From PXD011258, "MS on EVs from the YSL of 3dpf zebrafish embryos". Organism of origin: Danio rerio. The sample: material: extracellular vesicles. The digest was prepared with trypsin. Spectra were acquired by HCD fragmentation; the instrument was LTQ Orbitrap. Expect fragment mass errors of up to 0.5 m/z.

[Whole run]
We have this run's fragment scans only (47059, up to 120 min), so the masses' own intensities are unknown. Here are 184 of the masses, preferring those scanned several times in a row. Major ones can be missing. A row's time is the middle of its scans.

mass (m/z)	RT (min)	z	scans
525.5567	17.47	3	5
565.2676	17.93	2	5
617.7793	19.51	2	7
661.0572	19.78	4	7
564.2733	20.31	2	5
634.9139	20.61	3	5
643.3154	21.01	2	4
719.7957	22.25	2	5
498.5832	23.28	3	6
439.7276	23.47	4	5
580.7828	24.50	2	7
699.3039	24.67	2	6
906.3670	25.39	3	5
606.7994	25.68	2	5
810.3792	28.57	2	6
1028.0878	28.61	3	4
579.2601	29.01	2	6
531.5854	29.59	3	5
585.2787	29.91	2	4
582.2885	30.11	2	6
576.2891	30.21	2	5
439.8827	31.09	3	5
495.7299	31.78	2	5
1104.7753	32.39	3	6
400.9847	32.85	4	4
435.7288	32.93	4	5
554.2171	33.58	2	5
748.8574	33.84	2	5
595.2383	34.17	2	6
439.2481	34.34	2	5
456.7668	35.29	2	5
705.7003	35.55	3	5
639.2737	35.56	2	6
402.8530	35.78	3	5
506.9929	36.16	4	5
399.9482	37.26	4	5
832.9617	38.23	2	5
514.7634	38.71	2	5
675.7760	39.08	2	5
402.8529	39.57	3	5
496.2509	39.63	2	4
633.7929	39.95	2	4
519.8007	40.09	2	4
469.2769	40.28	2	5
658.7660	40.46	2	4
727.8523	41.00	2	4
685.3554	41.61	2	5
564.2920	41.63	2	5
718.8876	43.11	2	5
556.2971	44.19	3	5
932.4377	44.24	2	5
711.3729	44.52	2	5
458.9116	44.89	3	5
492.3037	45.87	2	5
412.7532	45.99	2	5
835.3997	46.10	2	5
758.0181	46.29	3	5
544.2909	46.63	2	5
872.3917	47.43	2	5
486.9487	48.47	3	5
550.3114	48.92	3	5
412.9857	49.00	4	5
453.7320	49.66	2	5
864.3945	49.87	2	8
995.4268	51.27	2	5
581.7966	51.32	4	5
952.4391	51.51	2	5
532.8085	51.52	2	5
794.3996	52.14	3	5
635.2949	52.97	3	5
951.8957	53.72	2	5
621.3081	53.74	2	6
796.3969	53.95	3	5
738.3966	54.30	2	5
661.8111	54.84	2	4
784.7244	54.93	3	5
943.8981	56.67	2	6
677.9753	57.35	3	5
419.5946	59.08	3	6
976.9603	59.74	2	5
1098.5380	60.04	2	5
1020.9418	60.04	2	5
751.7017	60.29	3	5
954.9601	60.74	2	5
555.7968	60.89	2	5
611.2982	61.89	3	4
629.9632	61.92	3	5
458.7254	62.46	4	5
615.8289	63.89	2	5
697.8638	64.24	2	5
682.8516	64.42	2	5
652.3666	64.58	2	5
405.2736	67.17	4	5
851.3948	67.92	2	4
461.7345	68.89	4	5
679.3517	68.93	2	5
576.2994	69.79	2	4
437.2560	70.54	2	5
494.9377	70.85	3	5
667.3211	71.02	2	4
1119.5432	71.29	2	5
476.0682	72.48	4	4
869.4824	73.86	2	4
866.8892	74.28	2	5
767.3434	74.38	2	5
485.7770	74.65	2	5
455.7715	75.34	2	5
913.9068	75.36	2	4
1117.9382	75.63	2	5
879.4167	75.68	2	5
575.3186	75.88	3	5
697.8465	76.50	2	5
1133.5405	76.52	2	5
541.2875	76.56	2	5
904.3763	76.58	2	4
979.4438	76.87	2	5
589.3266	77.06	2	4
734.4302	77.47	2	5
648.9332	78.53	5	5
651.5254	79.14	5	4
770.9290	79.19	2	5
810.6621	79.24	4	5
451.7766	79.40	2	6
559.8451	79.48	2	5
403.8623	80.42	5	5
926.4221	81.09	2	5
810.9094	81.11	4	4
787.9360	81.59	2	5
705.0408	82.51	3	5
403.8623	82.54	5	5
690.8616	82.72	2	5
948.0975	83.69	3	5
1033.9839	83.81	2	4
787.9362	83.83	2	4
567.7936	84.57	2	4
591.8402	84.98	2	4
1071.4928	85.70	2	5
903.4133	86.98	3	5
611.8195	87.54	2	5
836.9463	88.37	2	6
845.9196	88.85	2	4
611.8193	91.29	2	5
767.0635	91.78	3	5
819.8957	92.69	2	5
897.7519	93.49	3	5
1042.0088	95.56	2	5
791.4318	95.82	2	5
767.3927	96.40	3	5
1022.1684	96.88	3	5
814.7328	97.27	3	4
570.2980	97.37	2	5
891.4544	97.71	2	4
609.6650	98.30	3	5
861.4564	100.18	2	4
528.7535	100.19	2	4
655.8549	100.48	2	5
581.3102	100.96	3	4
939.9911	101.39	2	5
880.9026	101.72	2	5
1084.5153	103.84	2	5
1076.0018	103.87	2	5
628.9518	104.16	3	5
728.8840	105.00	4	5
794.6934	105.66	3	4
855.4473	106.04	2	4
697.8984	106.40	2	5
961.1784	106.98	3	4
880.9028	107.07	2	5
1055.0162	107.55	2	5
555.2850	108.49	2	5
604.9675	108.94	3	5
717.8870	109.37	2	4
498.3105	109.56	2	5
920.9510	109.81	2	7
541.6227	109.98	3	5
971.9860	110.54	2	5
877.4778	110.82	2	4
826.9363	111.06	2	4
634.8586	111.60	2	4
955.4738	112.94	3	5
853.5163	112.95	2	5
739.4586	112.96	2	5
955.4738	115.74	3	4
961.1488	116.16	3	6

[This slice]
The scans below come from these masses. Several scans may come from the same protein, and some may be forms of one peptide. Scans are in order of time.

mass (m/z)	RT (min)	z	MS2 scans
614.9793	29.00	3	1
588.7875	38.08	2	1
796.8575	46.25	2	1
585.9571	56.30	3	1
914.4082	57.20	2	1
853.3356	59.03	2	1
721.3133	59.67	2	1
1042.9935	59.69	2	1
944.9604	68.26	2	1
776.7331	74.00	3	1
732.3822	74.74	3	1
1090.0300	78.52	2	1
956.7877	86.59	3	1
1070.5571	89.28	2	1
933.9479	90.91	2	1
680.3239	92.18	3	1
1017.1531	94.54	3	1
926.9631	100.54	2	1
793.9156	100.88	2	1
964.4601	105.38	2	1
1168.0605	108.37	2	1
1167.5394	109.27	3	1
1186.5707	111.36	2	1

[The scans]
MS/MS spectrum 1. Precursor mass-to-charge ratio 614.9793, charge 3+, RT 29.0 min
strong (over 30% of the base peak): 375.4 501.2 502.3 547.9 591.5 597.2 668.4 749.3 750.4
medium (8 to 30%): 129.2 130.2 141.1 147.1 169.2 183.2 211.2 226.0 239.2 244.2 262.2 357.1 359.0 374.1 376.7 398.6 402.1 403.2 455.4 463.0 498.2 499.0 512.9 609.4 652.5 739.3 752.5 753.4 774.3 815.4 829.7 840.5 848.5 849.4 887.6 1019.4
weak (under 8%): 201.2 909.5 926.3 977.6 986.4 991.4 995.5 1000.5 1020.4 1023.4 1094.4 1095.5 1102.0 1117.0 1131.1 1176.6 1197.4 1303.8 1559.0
Fragment matches:
749.3 → y(6)
591.5 → y(15) 3+
375.4 → y(6) 2+
547.9 → b(10) 2+
403.2 → y(10) 3+
652.5 → y(5) or y(11) 2+
244.2 → y(2)-H2O
498.2 → b(9) 2+
129.2 → y(1)-H2O
752.5 → b(7)
774.3 → y(13) 2+
169.2 → b(2)
141.1 → a(2)
848.5 → y(7)
753.4 → b(7) isotope
147.1 → y(1)
376.7 → b(7) 2+
262.2 → y(2)
995.5 → b(9)
977.6 → b(9)-H2O
1094.4 → b(10)
1303.8 → y(11)
Likeliest peptide: APQDKPDDKVPVQYDK (firm)

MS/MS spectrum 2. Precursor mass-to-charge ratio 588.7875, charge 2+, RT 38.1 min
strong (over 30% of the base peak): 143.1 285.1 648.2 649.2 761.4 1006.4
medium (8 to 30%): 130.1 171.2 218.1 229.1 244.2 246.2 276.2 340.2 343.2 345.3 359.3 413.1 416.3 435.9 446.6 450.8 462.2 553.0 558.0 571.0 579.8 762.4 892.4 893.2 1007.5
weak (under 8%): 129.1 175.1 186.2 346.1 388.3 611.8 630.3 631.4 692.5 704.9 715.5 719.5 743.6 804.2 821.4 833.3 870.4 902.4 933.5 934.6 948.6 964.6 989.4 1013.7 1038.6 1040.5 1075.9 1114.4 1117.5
Fragment matches:
648.2 → y(6)
761.4 → y(7)
1006.4 → y(9)
649.2 → y(6) isotope
285.1 → b(3)
143.1 → a(2)
462.2 → y(4)
416.3 → b(4)
171.2 → b(2)
276.2 → y(2)
579.8 → precursor-H2O 2+
892.4 → y(8)
762.4 → y(7) isotope
446.6 → y(8) 2+
1007.5 → y(9) isotope
893.2 → y(8) isotope
630.3 → y(6)-H2O
175.1 → y(1)
715.5 → b(7)
989.4 → y(9)-NH3
Likeliest peptide: AVNMIGEGETR (firm)

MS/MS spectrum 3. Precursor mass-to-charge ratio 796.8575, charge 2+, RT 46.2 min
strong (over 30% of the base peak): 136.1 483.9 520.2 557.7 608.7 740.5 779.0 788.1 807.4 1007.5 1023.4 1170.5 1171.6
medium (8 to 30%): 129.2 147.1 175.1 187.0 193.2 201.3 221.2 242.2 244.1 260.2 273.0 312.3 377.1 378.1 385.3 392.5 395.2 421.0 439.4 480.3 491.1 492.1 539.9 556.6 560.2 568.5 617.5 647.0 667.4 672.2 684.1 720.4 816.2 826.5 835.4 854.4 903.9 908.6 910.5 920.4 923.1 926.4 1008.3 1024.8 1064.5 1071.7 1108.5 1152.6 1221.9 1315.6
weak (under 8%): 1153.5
Fragment matches:
1007.5 → y(10)
1170.5 → y(11)
136.1 → immonium Y
807.4 → y(8)
520.2 → y(5)
788.1 → precursor-H2O 2+
1171.6 → y(11) isotope
242.2 → b(3)-H2O
920.4 → y(9)
720.4 → y(7)
260.2 → b(3)
667.4 → y(12) 2+
926.4 → b(9)-H2O
395.2 → a(4) or y(8)-H2O 2+
129.2 → y(1)-H2O
1315.6 → y(12)-H2O
1152.6 → y(11)-H2O
147.1 → y(1)
175.1 → a(2)
Likeliest peptide: DSGYYSLSAENSTAK (firm)

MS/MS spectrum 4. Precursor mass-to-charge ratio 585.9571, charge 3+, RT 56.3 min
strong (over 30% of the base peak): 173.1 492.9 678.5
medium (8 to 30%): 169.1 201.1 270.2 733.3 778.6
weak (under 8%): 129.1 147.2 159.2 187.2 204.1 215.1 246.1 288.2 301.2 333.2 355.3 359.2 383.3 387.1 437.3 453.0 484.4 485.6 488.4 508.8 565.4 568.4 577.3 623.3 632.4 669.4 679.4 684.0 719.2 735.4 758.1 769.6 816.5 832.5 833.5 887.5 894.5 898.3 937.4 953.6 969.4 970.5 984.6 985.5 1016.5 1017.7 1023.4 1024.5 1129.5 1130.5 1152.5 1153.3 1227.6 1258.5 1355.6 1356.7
Fragment matches:
678.5 → y(12) 2+
173.1 → a(2)
201.1 → b(2)
778.6 → y(14) 2+
733.3 → y(7)
270.2 → b(3)-H2O
129.1 → y(1)-H2O
1355.6 → y(12)
204.1 → y(2)
565.4 → y(10) 2+
288.2 → b(3)
1356.7 → y(12) isotope
187.2 → y(2)-NH3
147.2 → y(1)
1129.5 → y(10)
969.4 → y(9)
832.5 → y(8)
632.4 → y(6)
333.2 → y(3)
970.5 → y(9) isotope
383.3 → b(4)-H2O
1023.4 → b(9)
833.5 → y(8) isotope
1130.5 → y(10) isotope
1258.5 → y(11)
1024.5 → b(9) isotope
Likeliest peptide: TVSIPEC(cam)HVTGLEEGK (firm)

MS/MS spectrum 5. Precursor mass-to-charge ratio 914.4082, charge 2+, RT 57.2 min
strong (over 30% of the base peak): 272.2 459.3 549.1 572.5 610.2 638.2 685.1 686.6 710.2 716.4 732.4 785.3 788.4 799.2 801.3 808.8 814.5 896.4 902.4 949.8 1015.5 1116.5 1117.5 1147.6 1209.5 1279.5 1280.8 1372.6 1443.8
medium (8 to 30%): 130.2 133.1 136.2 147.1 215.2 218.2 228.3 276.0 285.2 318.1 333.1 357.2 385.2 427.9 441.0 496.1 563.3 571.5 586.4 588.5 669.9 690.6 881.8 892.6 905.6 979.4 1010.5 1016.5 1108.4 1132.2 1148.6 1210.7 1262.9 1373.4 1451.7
Fragment matches:
1116.5 → y(11)
902.4 → y(9)
459.3 → y(5)
1015.5 → y(10)
801.3 → y(8)
1279.5 → y(12)
785.3 → a(7)
1117.5 → y(11) isotope
549.1 → b(5)
136.2 → immonium Y
1108.4 → b(10)-H2O
905.6 → precursor-H2O 2+
147.1 → y(1)
1451.7 → y(14)
1016.5 → y(10) isotope
Likeliest peptide: TDC(cam)GDYTLTVENPAGSK (firm)

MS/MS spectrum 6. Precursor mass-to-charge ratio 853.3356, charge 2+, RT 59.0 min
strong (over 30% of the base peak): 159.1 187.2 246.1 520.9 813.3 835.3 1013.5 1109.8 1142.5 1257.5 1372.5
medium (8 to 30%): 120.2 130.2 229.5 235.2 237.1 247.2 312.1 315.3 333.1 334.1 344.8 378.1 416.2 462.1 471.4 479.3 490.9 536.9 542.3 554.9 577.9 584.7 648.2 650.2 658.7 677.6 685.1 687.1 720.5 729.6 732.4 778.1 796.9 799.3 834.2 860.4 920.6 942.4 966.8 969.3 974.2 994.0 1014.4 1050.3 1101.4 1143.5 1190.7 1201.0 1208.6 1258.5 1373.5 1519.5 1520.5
Fragment matches:
1013.5 → y(8)
1372.5 → y(11)
1257.5 → y(10)
159.1 → a(2)
813.3 → y(6)
246.1 → y(2)
187.2 → b(2)
1142.5 → y(9)
1373.5 → y(11) isotope
1014.4 → y(8) isotope
1519.5 → y(12)
1143.5 → y(9) isotope
650.2 → y(5)
942.4 → y(7)
1520.5 → y(12) isotope
334.1 → b(3)
1258.5 → y(10) isotope
Likeliest peptide: SVFDDEAEYEC(cam)DAR (firm)

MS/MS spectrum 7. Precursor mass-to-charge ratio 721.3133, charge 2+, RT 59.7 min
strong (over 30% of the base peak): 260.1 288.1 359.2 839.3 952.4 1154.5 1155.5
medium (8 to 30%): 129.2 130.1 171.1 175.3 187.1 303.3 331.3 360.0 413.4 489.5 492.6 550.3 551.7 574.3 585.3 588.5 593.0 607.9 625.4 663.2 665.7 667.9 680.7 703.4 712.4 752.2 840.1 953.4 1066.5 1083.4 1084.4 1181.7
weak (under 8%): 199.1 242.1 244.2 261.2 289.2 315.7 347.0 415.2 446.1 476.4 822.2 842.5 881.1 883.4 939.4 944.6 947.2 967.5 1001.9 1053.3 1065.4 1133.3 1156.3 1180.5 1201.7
Fragment matches:
1154.5 → y(10)
839.3 → y(7)
288.1 → b(2)
952.4 → y(8)
359.2 → b(3)
260.1 → a(2)
1155.5 → y(10) isotope
752.2 → y(6)
1083.4 → y(9)
953.4 → y(8) isotope
585.3 → b(5)-H2O
1084.4 → y(9) isotope
840.1 → y(7) isotope
550.3 → y(4)
331.3 → a(3)
175.3 → y(1)
712.4 → precursor-H2O 2+
360.0 → b(3) isotope
1066.5 → y(9)-NH3
289.2 → y(2)
1065.4 → y(9)-H2O
Likeliest peptide: TWAMISSDC(cam)TNR (firm)

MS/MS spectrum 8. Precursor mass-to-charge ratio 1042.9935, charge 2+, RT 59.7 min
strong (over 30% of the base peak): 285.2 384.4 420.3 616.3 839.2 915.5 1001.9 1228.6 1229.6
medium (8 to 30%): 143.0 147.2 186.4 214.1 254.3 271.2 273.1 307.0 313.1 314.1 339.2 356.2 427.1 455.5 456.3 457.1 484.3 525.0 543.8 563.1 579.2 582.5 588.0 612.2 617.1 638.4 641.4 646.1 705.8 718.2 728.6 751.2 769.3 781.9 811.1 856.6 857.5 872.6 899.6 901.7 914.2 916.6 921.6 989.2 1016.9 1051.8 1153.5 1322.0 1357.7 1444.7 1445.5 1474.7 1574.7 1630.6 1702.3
Fragment matches:
1228.6 → y(11)
915.5 → y(8)
616.3 → y(5)
285.2 → b(3)
1229.6 → y(11) isotope
420.3 → y(3)
384.4 → b(4)
839.2 → b(9)-H2O
1444.7 → y(13)
307.0 → y(2)
1630.6 → y(15)
916.6 → y(8) isotope
356.2 → a(4)
1153.5 → b(12)-NH3
484.3 → a(6)
617.1 → y(5) isotope
641.4 → b(7)
427.1 → a(5)
143.0 → a(2)
1357.7 → y(12)
1445.5 → y(13) isotope
147.2 → y(1)
Likeliest peptide: AVNVAGESEPSEPSDPVLC(cam)K (firm)

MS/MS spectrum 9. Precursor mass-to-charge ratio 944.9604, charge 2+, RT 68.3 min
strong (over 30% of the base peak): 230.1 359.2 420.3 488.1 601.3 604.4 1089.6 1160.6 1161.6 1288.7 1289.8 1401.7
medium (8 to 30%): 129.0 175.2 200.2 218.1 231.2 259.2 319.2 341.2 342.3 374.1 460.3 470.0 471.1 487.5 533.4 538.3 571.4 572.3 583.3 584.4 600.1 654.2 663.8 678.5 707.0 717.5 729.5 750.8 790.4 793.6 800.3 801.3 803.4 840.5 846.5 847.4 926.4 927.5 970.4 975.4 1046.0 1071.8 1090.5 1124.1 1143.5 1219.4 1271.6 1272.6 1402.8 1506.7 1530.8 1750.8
Fragment matches:
1160.6 → y(11)
1288.7 → y(12)
488.1 → b(4)
1089.6 → y(10)
1401.7 → y(13)
230.1 → b(2)
604.4 → y(6)
420.3 → y(4)
359.2 → b(3)
1161.6 → y(11) isotope
601.3 → b(5)
1289.8 → y(12) isotope
975.4 → y(9)
1402.8 → y(13) isotope
846.5 → y(8)
1271.6 → y(12)-NH3
1090.5 → y(10) isotope
533.4 → y(5)
800.3 → b(7)
471.1 → b(4)-NH3
319.2 → y(3)
717.5 → y(7)
1530.8 → y(14)
218.1 → y(2)
583.3 → b(5)-H2O
1143.5 → y(11)-NH3
1272.6 → y(12)-NH3 isotope
470.0 → b(4)-H2O
200.2 → y(2)-H2O
341.2 → b(3)-H2O
129.0 → y(1)-H2O
801.3 → b(7) isotope
847.4 → y(8) isotope
Likeliest peptide: NDEELQANEEIALTTAK (firm)

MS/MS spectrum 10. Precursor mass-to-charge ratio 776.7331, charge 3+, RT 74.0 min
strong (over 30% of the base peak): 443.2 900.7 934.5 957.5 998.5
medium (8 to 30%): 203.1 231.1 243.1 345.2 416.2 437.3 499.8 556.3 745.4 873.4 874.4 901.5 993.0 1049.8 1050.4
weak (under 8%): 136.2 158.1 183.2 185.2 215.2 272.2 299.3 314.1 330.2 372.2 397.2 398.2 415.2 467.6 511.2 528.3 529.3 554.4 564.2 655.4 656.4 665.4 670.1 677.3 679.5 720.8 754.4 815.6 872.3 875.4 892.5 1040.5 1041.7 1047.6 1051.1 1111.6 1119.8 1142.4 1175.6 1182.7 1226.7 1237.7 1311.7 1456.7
Fragment matches:
900.7 → y(16) 2+
957.5 → y(17) 2+
873.4 → y(7)
1049.8 → y(19) 2+
416.2 → b(4)
993.0 → y(18) 2+
231.1 → b(2)
874.4 → y(7) isotope
203.1 → a(2)
345.2 → b(3)
437.3 → y(7) 2+
677.3 → y(5)
815.6 → y(14) 2+
529.3 → b(5)
398.2 → b(4)-H2O
564.2 → y(4)
1237.7 → b(12)-H2O
Likeliest peptide: TENAIGLSRPDTTVPVLC(cam)QEK (firm)

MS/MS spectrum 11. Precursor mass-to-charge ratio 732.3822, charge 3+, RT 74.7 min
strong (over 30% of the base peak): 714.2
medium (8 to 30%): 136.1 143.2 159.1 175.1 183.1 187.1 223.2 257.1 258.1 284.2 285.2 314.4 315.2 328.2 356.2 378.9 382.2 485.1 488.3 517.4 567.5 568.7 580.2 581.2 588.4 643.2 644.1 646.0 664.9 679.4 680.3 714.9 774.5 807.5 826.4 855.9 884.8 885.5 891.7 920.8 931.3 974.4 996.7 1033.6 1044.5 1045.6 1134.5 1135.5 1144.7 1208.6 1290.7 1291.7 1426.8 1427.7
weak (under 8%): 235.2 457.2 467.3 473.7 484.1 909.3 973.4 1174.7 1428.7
Fragment matches:
714.2 → y(13) 2+
920.8 → y(18) 2+
1426.8 → y(13)
285.2 → b(3)
567.5 → b(13)-H2O 2+
143.2 → a(2) or b(3) 2+
517.4 → y(4)
328.2 → a(4)
356.2 → b(4)
175.1 → y(1)
1044.5 → y(9)
257.1 → a(3)
467.3 → b(6)-NH3
973.4 → y(8)
484.1 → b(6)
Likeliest peptide: AVNAAGVGEPGEVADVIEVKDR (firm)

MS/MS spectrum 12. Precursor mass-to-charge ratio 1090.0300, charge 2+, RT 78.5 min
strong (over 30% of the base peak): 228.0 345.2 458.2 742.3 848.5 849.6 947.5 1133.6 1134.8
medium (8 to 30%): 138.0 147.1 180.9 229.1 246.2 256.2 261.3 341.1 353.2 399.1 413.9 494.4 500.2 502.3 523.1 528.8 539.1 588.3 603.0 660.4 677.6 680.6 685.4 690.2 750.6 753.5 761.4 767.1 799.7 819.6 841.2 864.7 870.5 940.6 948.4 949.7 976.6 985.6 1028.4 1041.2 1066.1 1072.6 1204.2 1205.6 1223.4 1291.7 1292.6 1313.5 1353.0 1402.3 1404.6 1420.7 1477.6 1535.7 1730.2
Fragment matches:
848.5 → y(8)
947.5 → y(9)
228.0 → b(2)
742.3 → b(8)-NH3
458.2 → y(4)
1133.6 → y(10)
849.6 → y(8) isotope
345.2 → y(3)
660.4 → y(6)
1420.7 → y(13)
1291.7 → y(12)
685.4 → b(7)-NH3
948.4 → y(9) isotope
603.0 → y(11) 2+
1292.6 → y(12) isotope
976.6 → y(19) 2+
870.5 → b(9)-H2O
1477.6 → y(14)
761.4 → y(7)
147.1 → y(1)
1028.4 → b(11)-H2O
399.1 → b(4)-NH3
246.2 → y(2)
1313.5 → b(13)-H2O
502.3 → a(5)
Likeliest peptide: VQSTNDGGESAWVSTSDIVVK (firm)

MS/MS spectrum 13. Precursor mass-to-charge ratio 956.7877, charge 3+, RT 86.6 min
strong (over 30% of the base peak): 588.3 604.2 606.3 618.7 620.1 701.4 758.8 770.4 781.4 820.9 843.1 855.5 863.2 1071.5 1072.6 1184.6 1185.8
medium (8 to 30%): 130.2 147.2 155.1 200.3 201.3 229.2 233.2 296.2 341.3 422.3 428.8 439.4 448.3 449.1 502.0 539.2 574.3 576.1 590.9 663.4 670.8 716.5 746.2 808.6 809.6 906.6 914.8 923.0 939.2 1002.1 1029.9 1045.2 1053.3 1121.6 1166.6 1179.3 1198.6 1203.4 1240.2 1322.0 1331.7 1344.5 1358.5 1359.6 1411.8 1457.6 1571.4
Fragment matches:
855.5 → y(8)
843.1 → b(16) 2+ or y(24) 3+
1184.6 → y(11)
1071.5 → y(10)
701.4 → y(6)
1072.6 → y(10) isotope
820.9 → y(15) 2+
604.2 → y(5)
670.8 → b(13)-H2O 2+
229.2 → b(2)
1166.6 → y(11)-H2O
1457.6 → b(14)
1358.5 → b(13)
1411.8 → y(13)
147.2 → y(1)
1359.6 → b(13) isotope
Likeliest peptide: VENDHGTASASC(cam)EVNILDTPGPPVNFK (good)

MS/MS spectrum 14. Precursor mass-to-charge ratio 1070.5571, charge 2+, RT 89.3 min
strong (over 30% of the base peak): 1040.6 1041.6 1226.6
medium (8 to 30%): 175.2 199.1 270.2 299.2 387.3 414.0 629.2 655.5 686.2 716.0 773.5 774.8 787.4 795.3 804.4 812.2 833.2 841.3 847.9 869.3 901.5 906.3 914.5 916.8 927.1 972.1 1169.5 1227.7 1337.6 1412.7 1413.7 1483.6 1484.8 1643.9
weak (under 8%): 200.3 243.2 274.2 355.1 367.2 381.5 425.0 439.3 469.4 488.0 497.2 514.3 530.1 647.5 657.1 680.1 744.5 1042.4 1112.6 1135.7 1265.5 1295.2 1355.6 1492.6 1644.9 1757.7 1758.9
Fragment matches:
1040.6 → y(10)
1041.6 → y(10) isotope
1226.6 → y(12)
1412.7 → y(14)
1413.7 → y(14) isotope
199.1 → b(2)
270.2 → b(3)
1483.6 → y(15)
1227.7 → y(12) isotope
773.5 → y(7)
1643.9 → y(16)
175.2 → y(1)
1484.8 → y(15) isotope
927.1 → y(18)-H2O 2+
1169.5 → y(11)
914.5 → b(9)
629.2 → a(6)
387.3 → y(3)
1337.6 → y(13)-H2O
1355.6 → y(13)
355.1 → a(4)
274.2 → y(2)
497.2 → b(5)
1644.9 → y(16) isotope
1757.7 → y(17)
1758.9 → y(17) isotope
Likeliest peptide: VVAINC(cam)AGEGEPGLTDAVIVR (firm)

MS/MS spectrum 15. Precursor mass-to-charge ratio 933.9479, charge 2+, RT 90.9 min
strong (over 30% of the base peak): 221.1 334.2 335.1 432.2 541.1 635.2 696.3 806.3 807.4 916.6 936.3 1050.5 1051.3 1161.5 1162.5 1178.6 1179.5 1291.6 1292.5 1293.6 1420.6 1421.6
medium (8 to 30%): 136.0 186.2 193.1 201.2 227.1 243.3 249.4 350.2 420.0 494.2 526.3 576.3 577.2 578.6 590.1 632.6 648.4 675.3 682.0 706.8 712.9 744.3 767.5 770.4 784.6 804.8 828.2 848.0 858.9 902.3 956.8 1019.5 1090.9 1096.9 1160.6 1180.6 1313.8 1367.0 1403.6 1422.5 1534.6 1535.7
Fragment matches:
334.2 → b(3)
1050.5 → y(9)
1178.6 → y(10)
1179.5 → y(10) isotope
1420.6 → y(12)
806.3 → y(7)
1291.6 → y(11)
221.1 → b(2)
432.2 → y(3)
1051.3 → y(9) isotope
136.0 → immonium Y
576.3 → b(5)
1160.6 → y(10)-H2O
1403.6 → y(12)-NH3
648.4 → y(5)
767.5 → y(13) 2+
193.1 → a(2)
Likeliest peptide: GYIIEIQDEGTSEWAR (firm)

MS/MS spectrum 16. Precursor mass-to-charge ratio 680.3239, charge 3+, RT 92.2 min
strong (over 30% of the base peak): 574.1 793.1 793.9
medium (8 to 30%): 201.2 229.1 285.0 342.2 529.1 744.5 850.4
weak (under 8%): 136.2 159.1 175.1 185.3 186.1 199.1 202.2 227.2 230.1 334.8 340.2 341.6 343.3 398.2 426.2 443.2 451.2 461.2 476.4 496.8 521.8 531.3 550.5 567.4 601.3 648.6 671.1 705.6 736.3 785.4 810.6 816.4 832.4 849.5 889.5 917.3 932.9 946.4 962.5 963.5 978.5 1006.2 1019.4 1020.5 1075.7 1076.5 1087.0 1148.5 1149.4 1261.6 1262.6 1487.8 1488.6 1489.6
Fragment matches:
793.1 → y(13) 2+
201.2 → a(2)
529.1 → y(13) 3+
229.1 → b(2)
342.2 → b(3)
744.5 → y(12) 2+
1019.4 → y(8)
567.4 → b(10)-H2O 2+
849.5 → y(14) 2+
175.1 → y(1)
601.3 → y(4)
1487.8 → y(12)
1148.5 → y(9)
1488.6 → y(12) isotope
962.5 → y(16) 2+
932.9 → b(16) 2+
1261.6 → y(10)
Likeliest peptide: DIIIPPEIEMDATC(cam)HER (firm)

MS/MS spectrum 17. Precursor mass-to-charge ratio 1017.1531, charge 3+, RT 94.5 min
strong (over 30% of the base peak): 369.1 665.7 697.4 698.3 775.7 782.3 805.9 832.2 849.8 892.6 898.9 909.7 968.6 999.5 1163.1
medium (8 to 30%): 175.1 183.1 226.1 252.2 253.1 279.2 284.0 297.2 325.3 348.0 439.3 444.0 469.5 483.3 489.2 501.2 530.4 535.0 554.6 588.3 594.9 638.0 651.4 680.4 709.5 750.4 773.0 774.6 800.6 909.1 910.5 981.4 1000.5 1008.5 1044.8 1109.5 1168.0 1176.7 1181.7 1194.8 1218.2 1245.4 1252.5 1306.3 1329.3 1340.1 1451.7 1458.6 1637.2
Fragment matches:
697.4 → y(6)
909.7 → y(8)
775.7 → y(15) 2+
832.2 → b(8)
698.3 → y(6) isotope
680.4 → y(6)-NH3
651.4 → b(7)-H2O
501.2 → b(5)
1340.1 → y(25) 2+
750.4 → b(14) 2+
252.2 → y(4) 2+
1109.5 → y(10) or y(21) 2+
1008.5 → y(9)
1451.7 → y(14)
297.2 → b(3)-H2O
483.3 → b(5)-H2O
Likeliest peptide: C(cam)GPGEPAYIEDPVNVSSPATVPDPPENLK (good)

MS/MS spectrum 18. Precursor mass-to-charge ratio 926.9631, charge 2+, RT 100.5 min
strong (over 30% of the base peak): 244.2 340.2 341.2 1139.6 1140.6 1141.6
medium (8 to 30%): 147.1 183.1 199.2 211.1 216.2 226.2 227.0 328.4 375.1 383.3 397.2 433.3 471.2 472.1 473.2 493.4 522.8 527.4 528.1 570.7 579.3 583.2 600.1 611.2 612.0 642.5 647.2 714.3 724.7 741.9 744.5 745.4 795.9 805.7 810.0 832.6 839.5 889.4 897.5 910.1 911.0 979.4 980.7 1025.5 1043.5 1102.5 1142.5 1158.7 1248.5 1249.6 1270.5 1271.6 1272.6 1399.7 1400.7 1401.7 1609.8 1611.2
Fragment matches:
1139.6 → y(11)
244.2 → y(2)
472.1 → y(4)
805.7 → y(15) 2+
583.2 → b(5)
227.0 → b(2)-NH3
226.2 → y(2)-H2O or b(2)-H2O
1399.7 → y(13)
714.3 → b(6)
216.2 → a(2)
1270.5 → y(12)
147.1 → y(1)
1025.5 → y(10)-NH3
375.1 → y(3)
1609.8 → b(15) or y(15)
Likeliest peptide: NEPIEMPAEVTGLPMPK (firm)

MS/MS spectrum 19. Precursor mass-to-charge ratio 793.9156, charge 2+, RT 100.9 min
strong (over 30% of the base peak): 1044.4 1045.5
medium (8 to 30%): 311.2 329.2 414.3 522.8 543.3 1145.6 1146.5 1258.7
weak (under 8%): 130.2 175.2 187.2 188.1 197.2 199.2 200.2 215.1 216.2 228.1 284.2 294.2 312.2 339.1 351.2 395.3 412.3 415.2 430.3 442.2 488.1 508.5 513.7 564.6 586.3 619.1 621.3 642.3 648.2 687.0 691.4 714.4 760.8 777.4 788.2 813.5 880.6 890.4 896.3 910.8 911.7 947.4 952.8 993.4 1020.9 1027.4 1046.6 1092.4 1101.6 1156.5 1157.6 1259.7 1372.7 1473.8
Fragment matches:
1044.4 → y(8)
1045.5 → y(8) isotope
1145.6 → y(9)
329.2 → b(3)
311.2 → b(3)-H2O
1146.5 → y(9) isotope
522.8 → y(8) 2+
543.3 → b(5)
414.3 → a(4)
1258.7 → y(10)
187.2 → a(2)
442.2 → b(4)
215.1 → b(2)
947.4 → y(7)
777.4 → y(5)
1372.7 → y(11)
648.2 → y(4)
197.2 → b(2)-H2O
687.0 → y(11) 2+
175.2 → y(1)
1259.7 → y(10) isotope
1027.4 → y(8)-NH3
1473.8 → y(12)
890.4 → y(6)
Likeliest peptide: ITNLTPGIEYYFR (firm)

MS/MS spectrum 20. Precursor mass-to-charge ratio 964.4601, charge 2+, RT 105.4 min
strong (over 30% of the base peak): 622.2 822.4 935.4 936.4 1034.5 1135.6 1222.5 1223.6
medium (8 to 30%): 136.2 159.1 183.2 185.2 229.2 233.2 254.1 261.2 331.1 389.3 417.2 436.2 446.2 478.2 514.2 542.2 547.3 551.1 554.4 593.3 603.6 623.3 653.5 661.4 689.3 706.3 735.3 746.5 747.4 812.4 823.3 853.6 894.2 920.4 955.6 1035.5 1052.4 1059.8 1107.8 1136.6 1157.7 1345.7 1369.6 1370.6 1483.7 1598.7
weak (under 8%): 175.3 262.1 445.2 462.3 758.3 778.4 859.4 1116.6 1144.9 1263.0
Fragment matches:
935.4 → y(8)
1222.5 → y(11)
822.4 → y(7)
1135.6 → y(10)
622.2 → y(5)
1223.6 → y(11) isotope
936.4 → y(8) isotope
1034.5 → y(9)
1369.6 → y(12)
823.3 → y(7) isotope
436.2 → y(3)
1136.6 → y(10) isotope
735.3 → y(6)
1370.6 → y(12) isotope
689.3 → b(6)-NH3
955.6 → precursor-H2O 2+
551.1 → y(4)
229.2 → b(2)
417.2 → a(4)
706.3 → b(6)
623.3 → y(5) isotope
1483.7 → y(13)
542.2 → b(5)-NH3
894.2 → b(8)
1598.7 → y(14)
445.2 → b(4)
Likeliest peptide: IDTDNFSTVLSIADC(cam)TR (firm)

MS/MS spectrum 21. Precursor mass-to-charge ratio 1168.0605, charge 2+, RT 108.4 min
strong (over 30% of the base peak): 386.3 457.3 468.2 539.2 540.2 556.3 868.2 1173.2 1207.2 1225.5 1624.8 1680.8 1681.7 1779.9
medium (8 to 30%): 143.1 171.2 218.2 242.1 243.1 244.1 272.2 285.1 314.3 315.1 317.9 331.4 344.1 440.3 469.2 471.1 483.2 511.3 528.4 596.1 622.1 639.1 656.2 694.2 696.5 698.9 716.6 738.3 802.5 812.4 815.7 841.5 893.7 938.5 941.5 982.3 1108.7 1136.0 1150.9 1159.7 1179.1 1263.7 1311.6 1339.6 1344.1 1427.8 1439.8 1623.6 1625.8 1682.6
Fragment matches:
1680.8 → y(15)
1681.7 → y(15) isotope
539.2 → b(6)-NH3
556.3 → b(6)
457.3 → a(5)
468.2 → b(5)-NH3
1779.9 → y(16)
242.1 → b(3)
143.1 → a(2)
528.4 → a(6)
314.3 → y(3)-NH3
331.4 → y(3)
694.2 → b(8)-H2O
1439.8 → y(12)
469.2 → b(5)-NH3 isotope
812.4 → y(14) 2+
1623.6 → y(14)
218.2 → y(2)
171.2 → b(2)
Likeliest peptide: VAAENAVGPSEFC(cam)ELEDSVLAK (good)

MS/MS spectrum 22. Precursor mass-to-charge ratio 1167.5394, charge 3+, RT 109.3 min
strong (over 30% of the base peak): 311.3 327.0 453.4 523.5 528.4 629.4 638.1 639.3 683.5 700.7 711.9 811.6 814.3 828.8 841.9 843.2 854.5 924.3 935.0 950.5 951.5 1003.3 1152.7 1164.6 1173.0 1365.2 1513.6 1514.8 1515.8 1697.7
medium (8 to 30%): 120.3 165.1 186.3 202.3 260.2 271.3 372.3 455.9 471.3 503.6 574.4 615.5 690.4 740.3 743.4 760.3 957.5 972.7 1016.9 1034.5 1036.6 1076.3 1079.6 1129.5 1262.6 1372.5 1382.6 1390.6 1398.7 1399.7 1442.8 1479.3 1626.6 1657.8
Fragment matches:
638.1 → y(5)
814.3 → y(14) 2+
1513.6 → y(13)
828.8 → b(17) 2+
639.3 → y(5) isotope
528.4 → b(6)
523.5 → y(4)
1697.7 → y(15)
972.7 → y(17) 2+
1036.6 → y(9)
372.3 → b(4)
1626.6 → y(14)
1442.8 → y(26)-H2O 2+
471.3 → b(5)
1398.7 → y(12)
1399.7 → y(12) isotope
120.3 → immonium F
Likeliest peptide: AVNSVGASEPSDISENVFAIDSDC(cam)SPTLDFQTK (good)

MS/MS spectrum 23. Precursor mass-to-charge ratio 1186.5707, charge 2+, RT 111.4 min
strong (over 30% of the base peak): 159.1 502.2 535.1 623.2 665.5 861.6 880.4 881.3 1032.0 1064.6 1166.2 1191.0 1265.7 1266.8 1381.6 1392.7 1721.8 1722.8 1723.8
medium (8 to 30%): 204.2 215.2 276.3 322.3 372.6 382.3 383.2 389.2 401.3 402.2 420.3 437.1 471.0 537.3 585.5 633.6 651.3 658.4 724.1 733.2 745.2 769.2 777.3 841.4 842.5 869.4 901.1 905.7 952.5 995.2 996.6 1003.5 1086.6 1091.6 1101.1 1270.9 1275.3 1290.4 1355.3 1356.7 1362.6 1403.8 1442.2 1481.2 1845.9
Fragment matches:
159.1 → immonium W
861.6 → y(16) 2+
880.4 → y(7)
1064.6 → y(9)
1265.7 → y(12)
1266.8 → y(12) isotope
1721.8 → y(16)
665.5 → y(5)
881.3 → y(7) isotope
502.2 → y(4)
389.2 → y(3)
401.3 → b(3)
383.2 → b(3)-H2O
215.2 → b(2)
633.6 → y(12) 2+
651.3 → b(5)
1290.4 → b(12)-H2O
276.3 → y(2)
Likeliest peptide: LTWYSPEDDGGSAITNYIIEK (firm)

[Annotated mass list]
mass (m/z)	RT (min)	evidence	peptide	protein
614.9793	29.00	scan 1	APQDKPDDKVPVQYDK	ttn.2
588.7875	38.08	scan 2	AVNMIGEGETR	ttn.2
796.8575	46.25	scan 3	DSGYYSLSAENSTAK	ttn.2
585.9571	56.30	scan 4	TVSIPEC(cam)HVTGLEEGK	ttn.2
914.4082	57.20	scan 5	TDC(cam)GDYTLTVENPAGSK	ttn.2
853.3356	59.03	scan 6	SVFDDEAEYEC(cam)DAR	ttn.2
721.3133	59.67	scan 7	TWAMISSDC(cam)TNR	ttn.2
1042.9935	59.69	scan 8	AVNVAGESEPSEPSDPVLC(cam)K	ttn.2
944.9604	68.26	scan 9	NDEELQANEEIALTTAK	ttn.2
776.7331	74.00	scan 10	TENAIGLSRPDTTVPVLC(cam)QEK	ttn.2
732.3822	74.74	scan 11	AVNAAGVGEPGEVADVIEVKDR	ttn.2
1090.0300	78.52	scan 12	VQSTNDGGESAWVSTSDIVVK	ttn.2
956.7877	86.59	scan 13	VENDHGTASASC(cam)EVNILDTPGPPVNFK	ttn.2
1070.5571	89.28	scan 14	VVAINC(cam)AGEGEPGLTDAVIVR	ttn.2
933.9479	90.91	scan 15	GYIIEIQDEGTSEWAR	ttn.2
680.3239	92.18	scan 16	DIIIPPEIEMDATC(cam)HER	ttn.2
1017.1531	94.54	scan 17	C(cam)GPGEPAYIEDPVNVSSPATVPDPPENLK	ttn.2
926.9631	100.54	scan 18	NEPIEMPAEVTGLPMPK	ttn.2
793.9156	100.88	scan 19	ITNLTPGIEYYFR	ttn.2
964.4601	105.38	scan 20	IDTDNFSTVLSIADC(cam)TR	ttn.2
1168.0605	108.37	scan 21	VAAENAVGPSEFC(cam)ELEDSVLAK	ttn.2
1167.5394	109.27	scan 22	AVNSVGASEPSDISENVFAIDSDC(cam)SPTLDFQTK	ttn.2
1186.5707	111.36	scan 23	LTWYSPEDDGGSAITNYIIEK	ttn.2

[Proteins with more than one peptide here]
- Scans 1, 2, 3, 4, 5, 6, 7, 8, 9, 10, 11, 12, 13, 14, 15, 16, 17, 18, 19, 20, 21, 22 and 23: 23 peptides of Titin isoform X1 (ttn.2, A0AC58GHF7). These scans cover residues 11074-11087, 12205-12233, 12697-12716, 12795-12816, 13002-13034, 13476-13502, 13769-13789, 14106-14122, 14434-14449, 14849-14864, 15193-15214, 15331-15351, 15552-15568, 15979-15995, 16158-16173, 16181-16201, 16256-16272, 16577-16587, 16597-16613, 16743-16754, 16871-16891, 17457-17469 and 17663-17677 of its 31820 residues.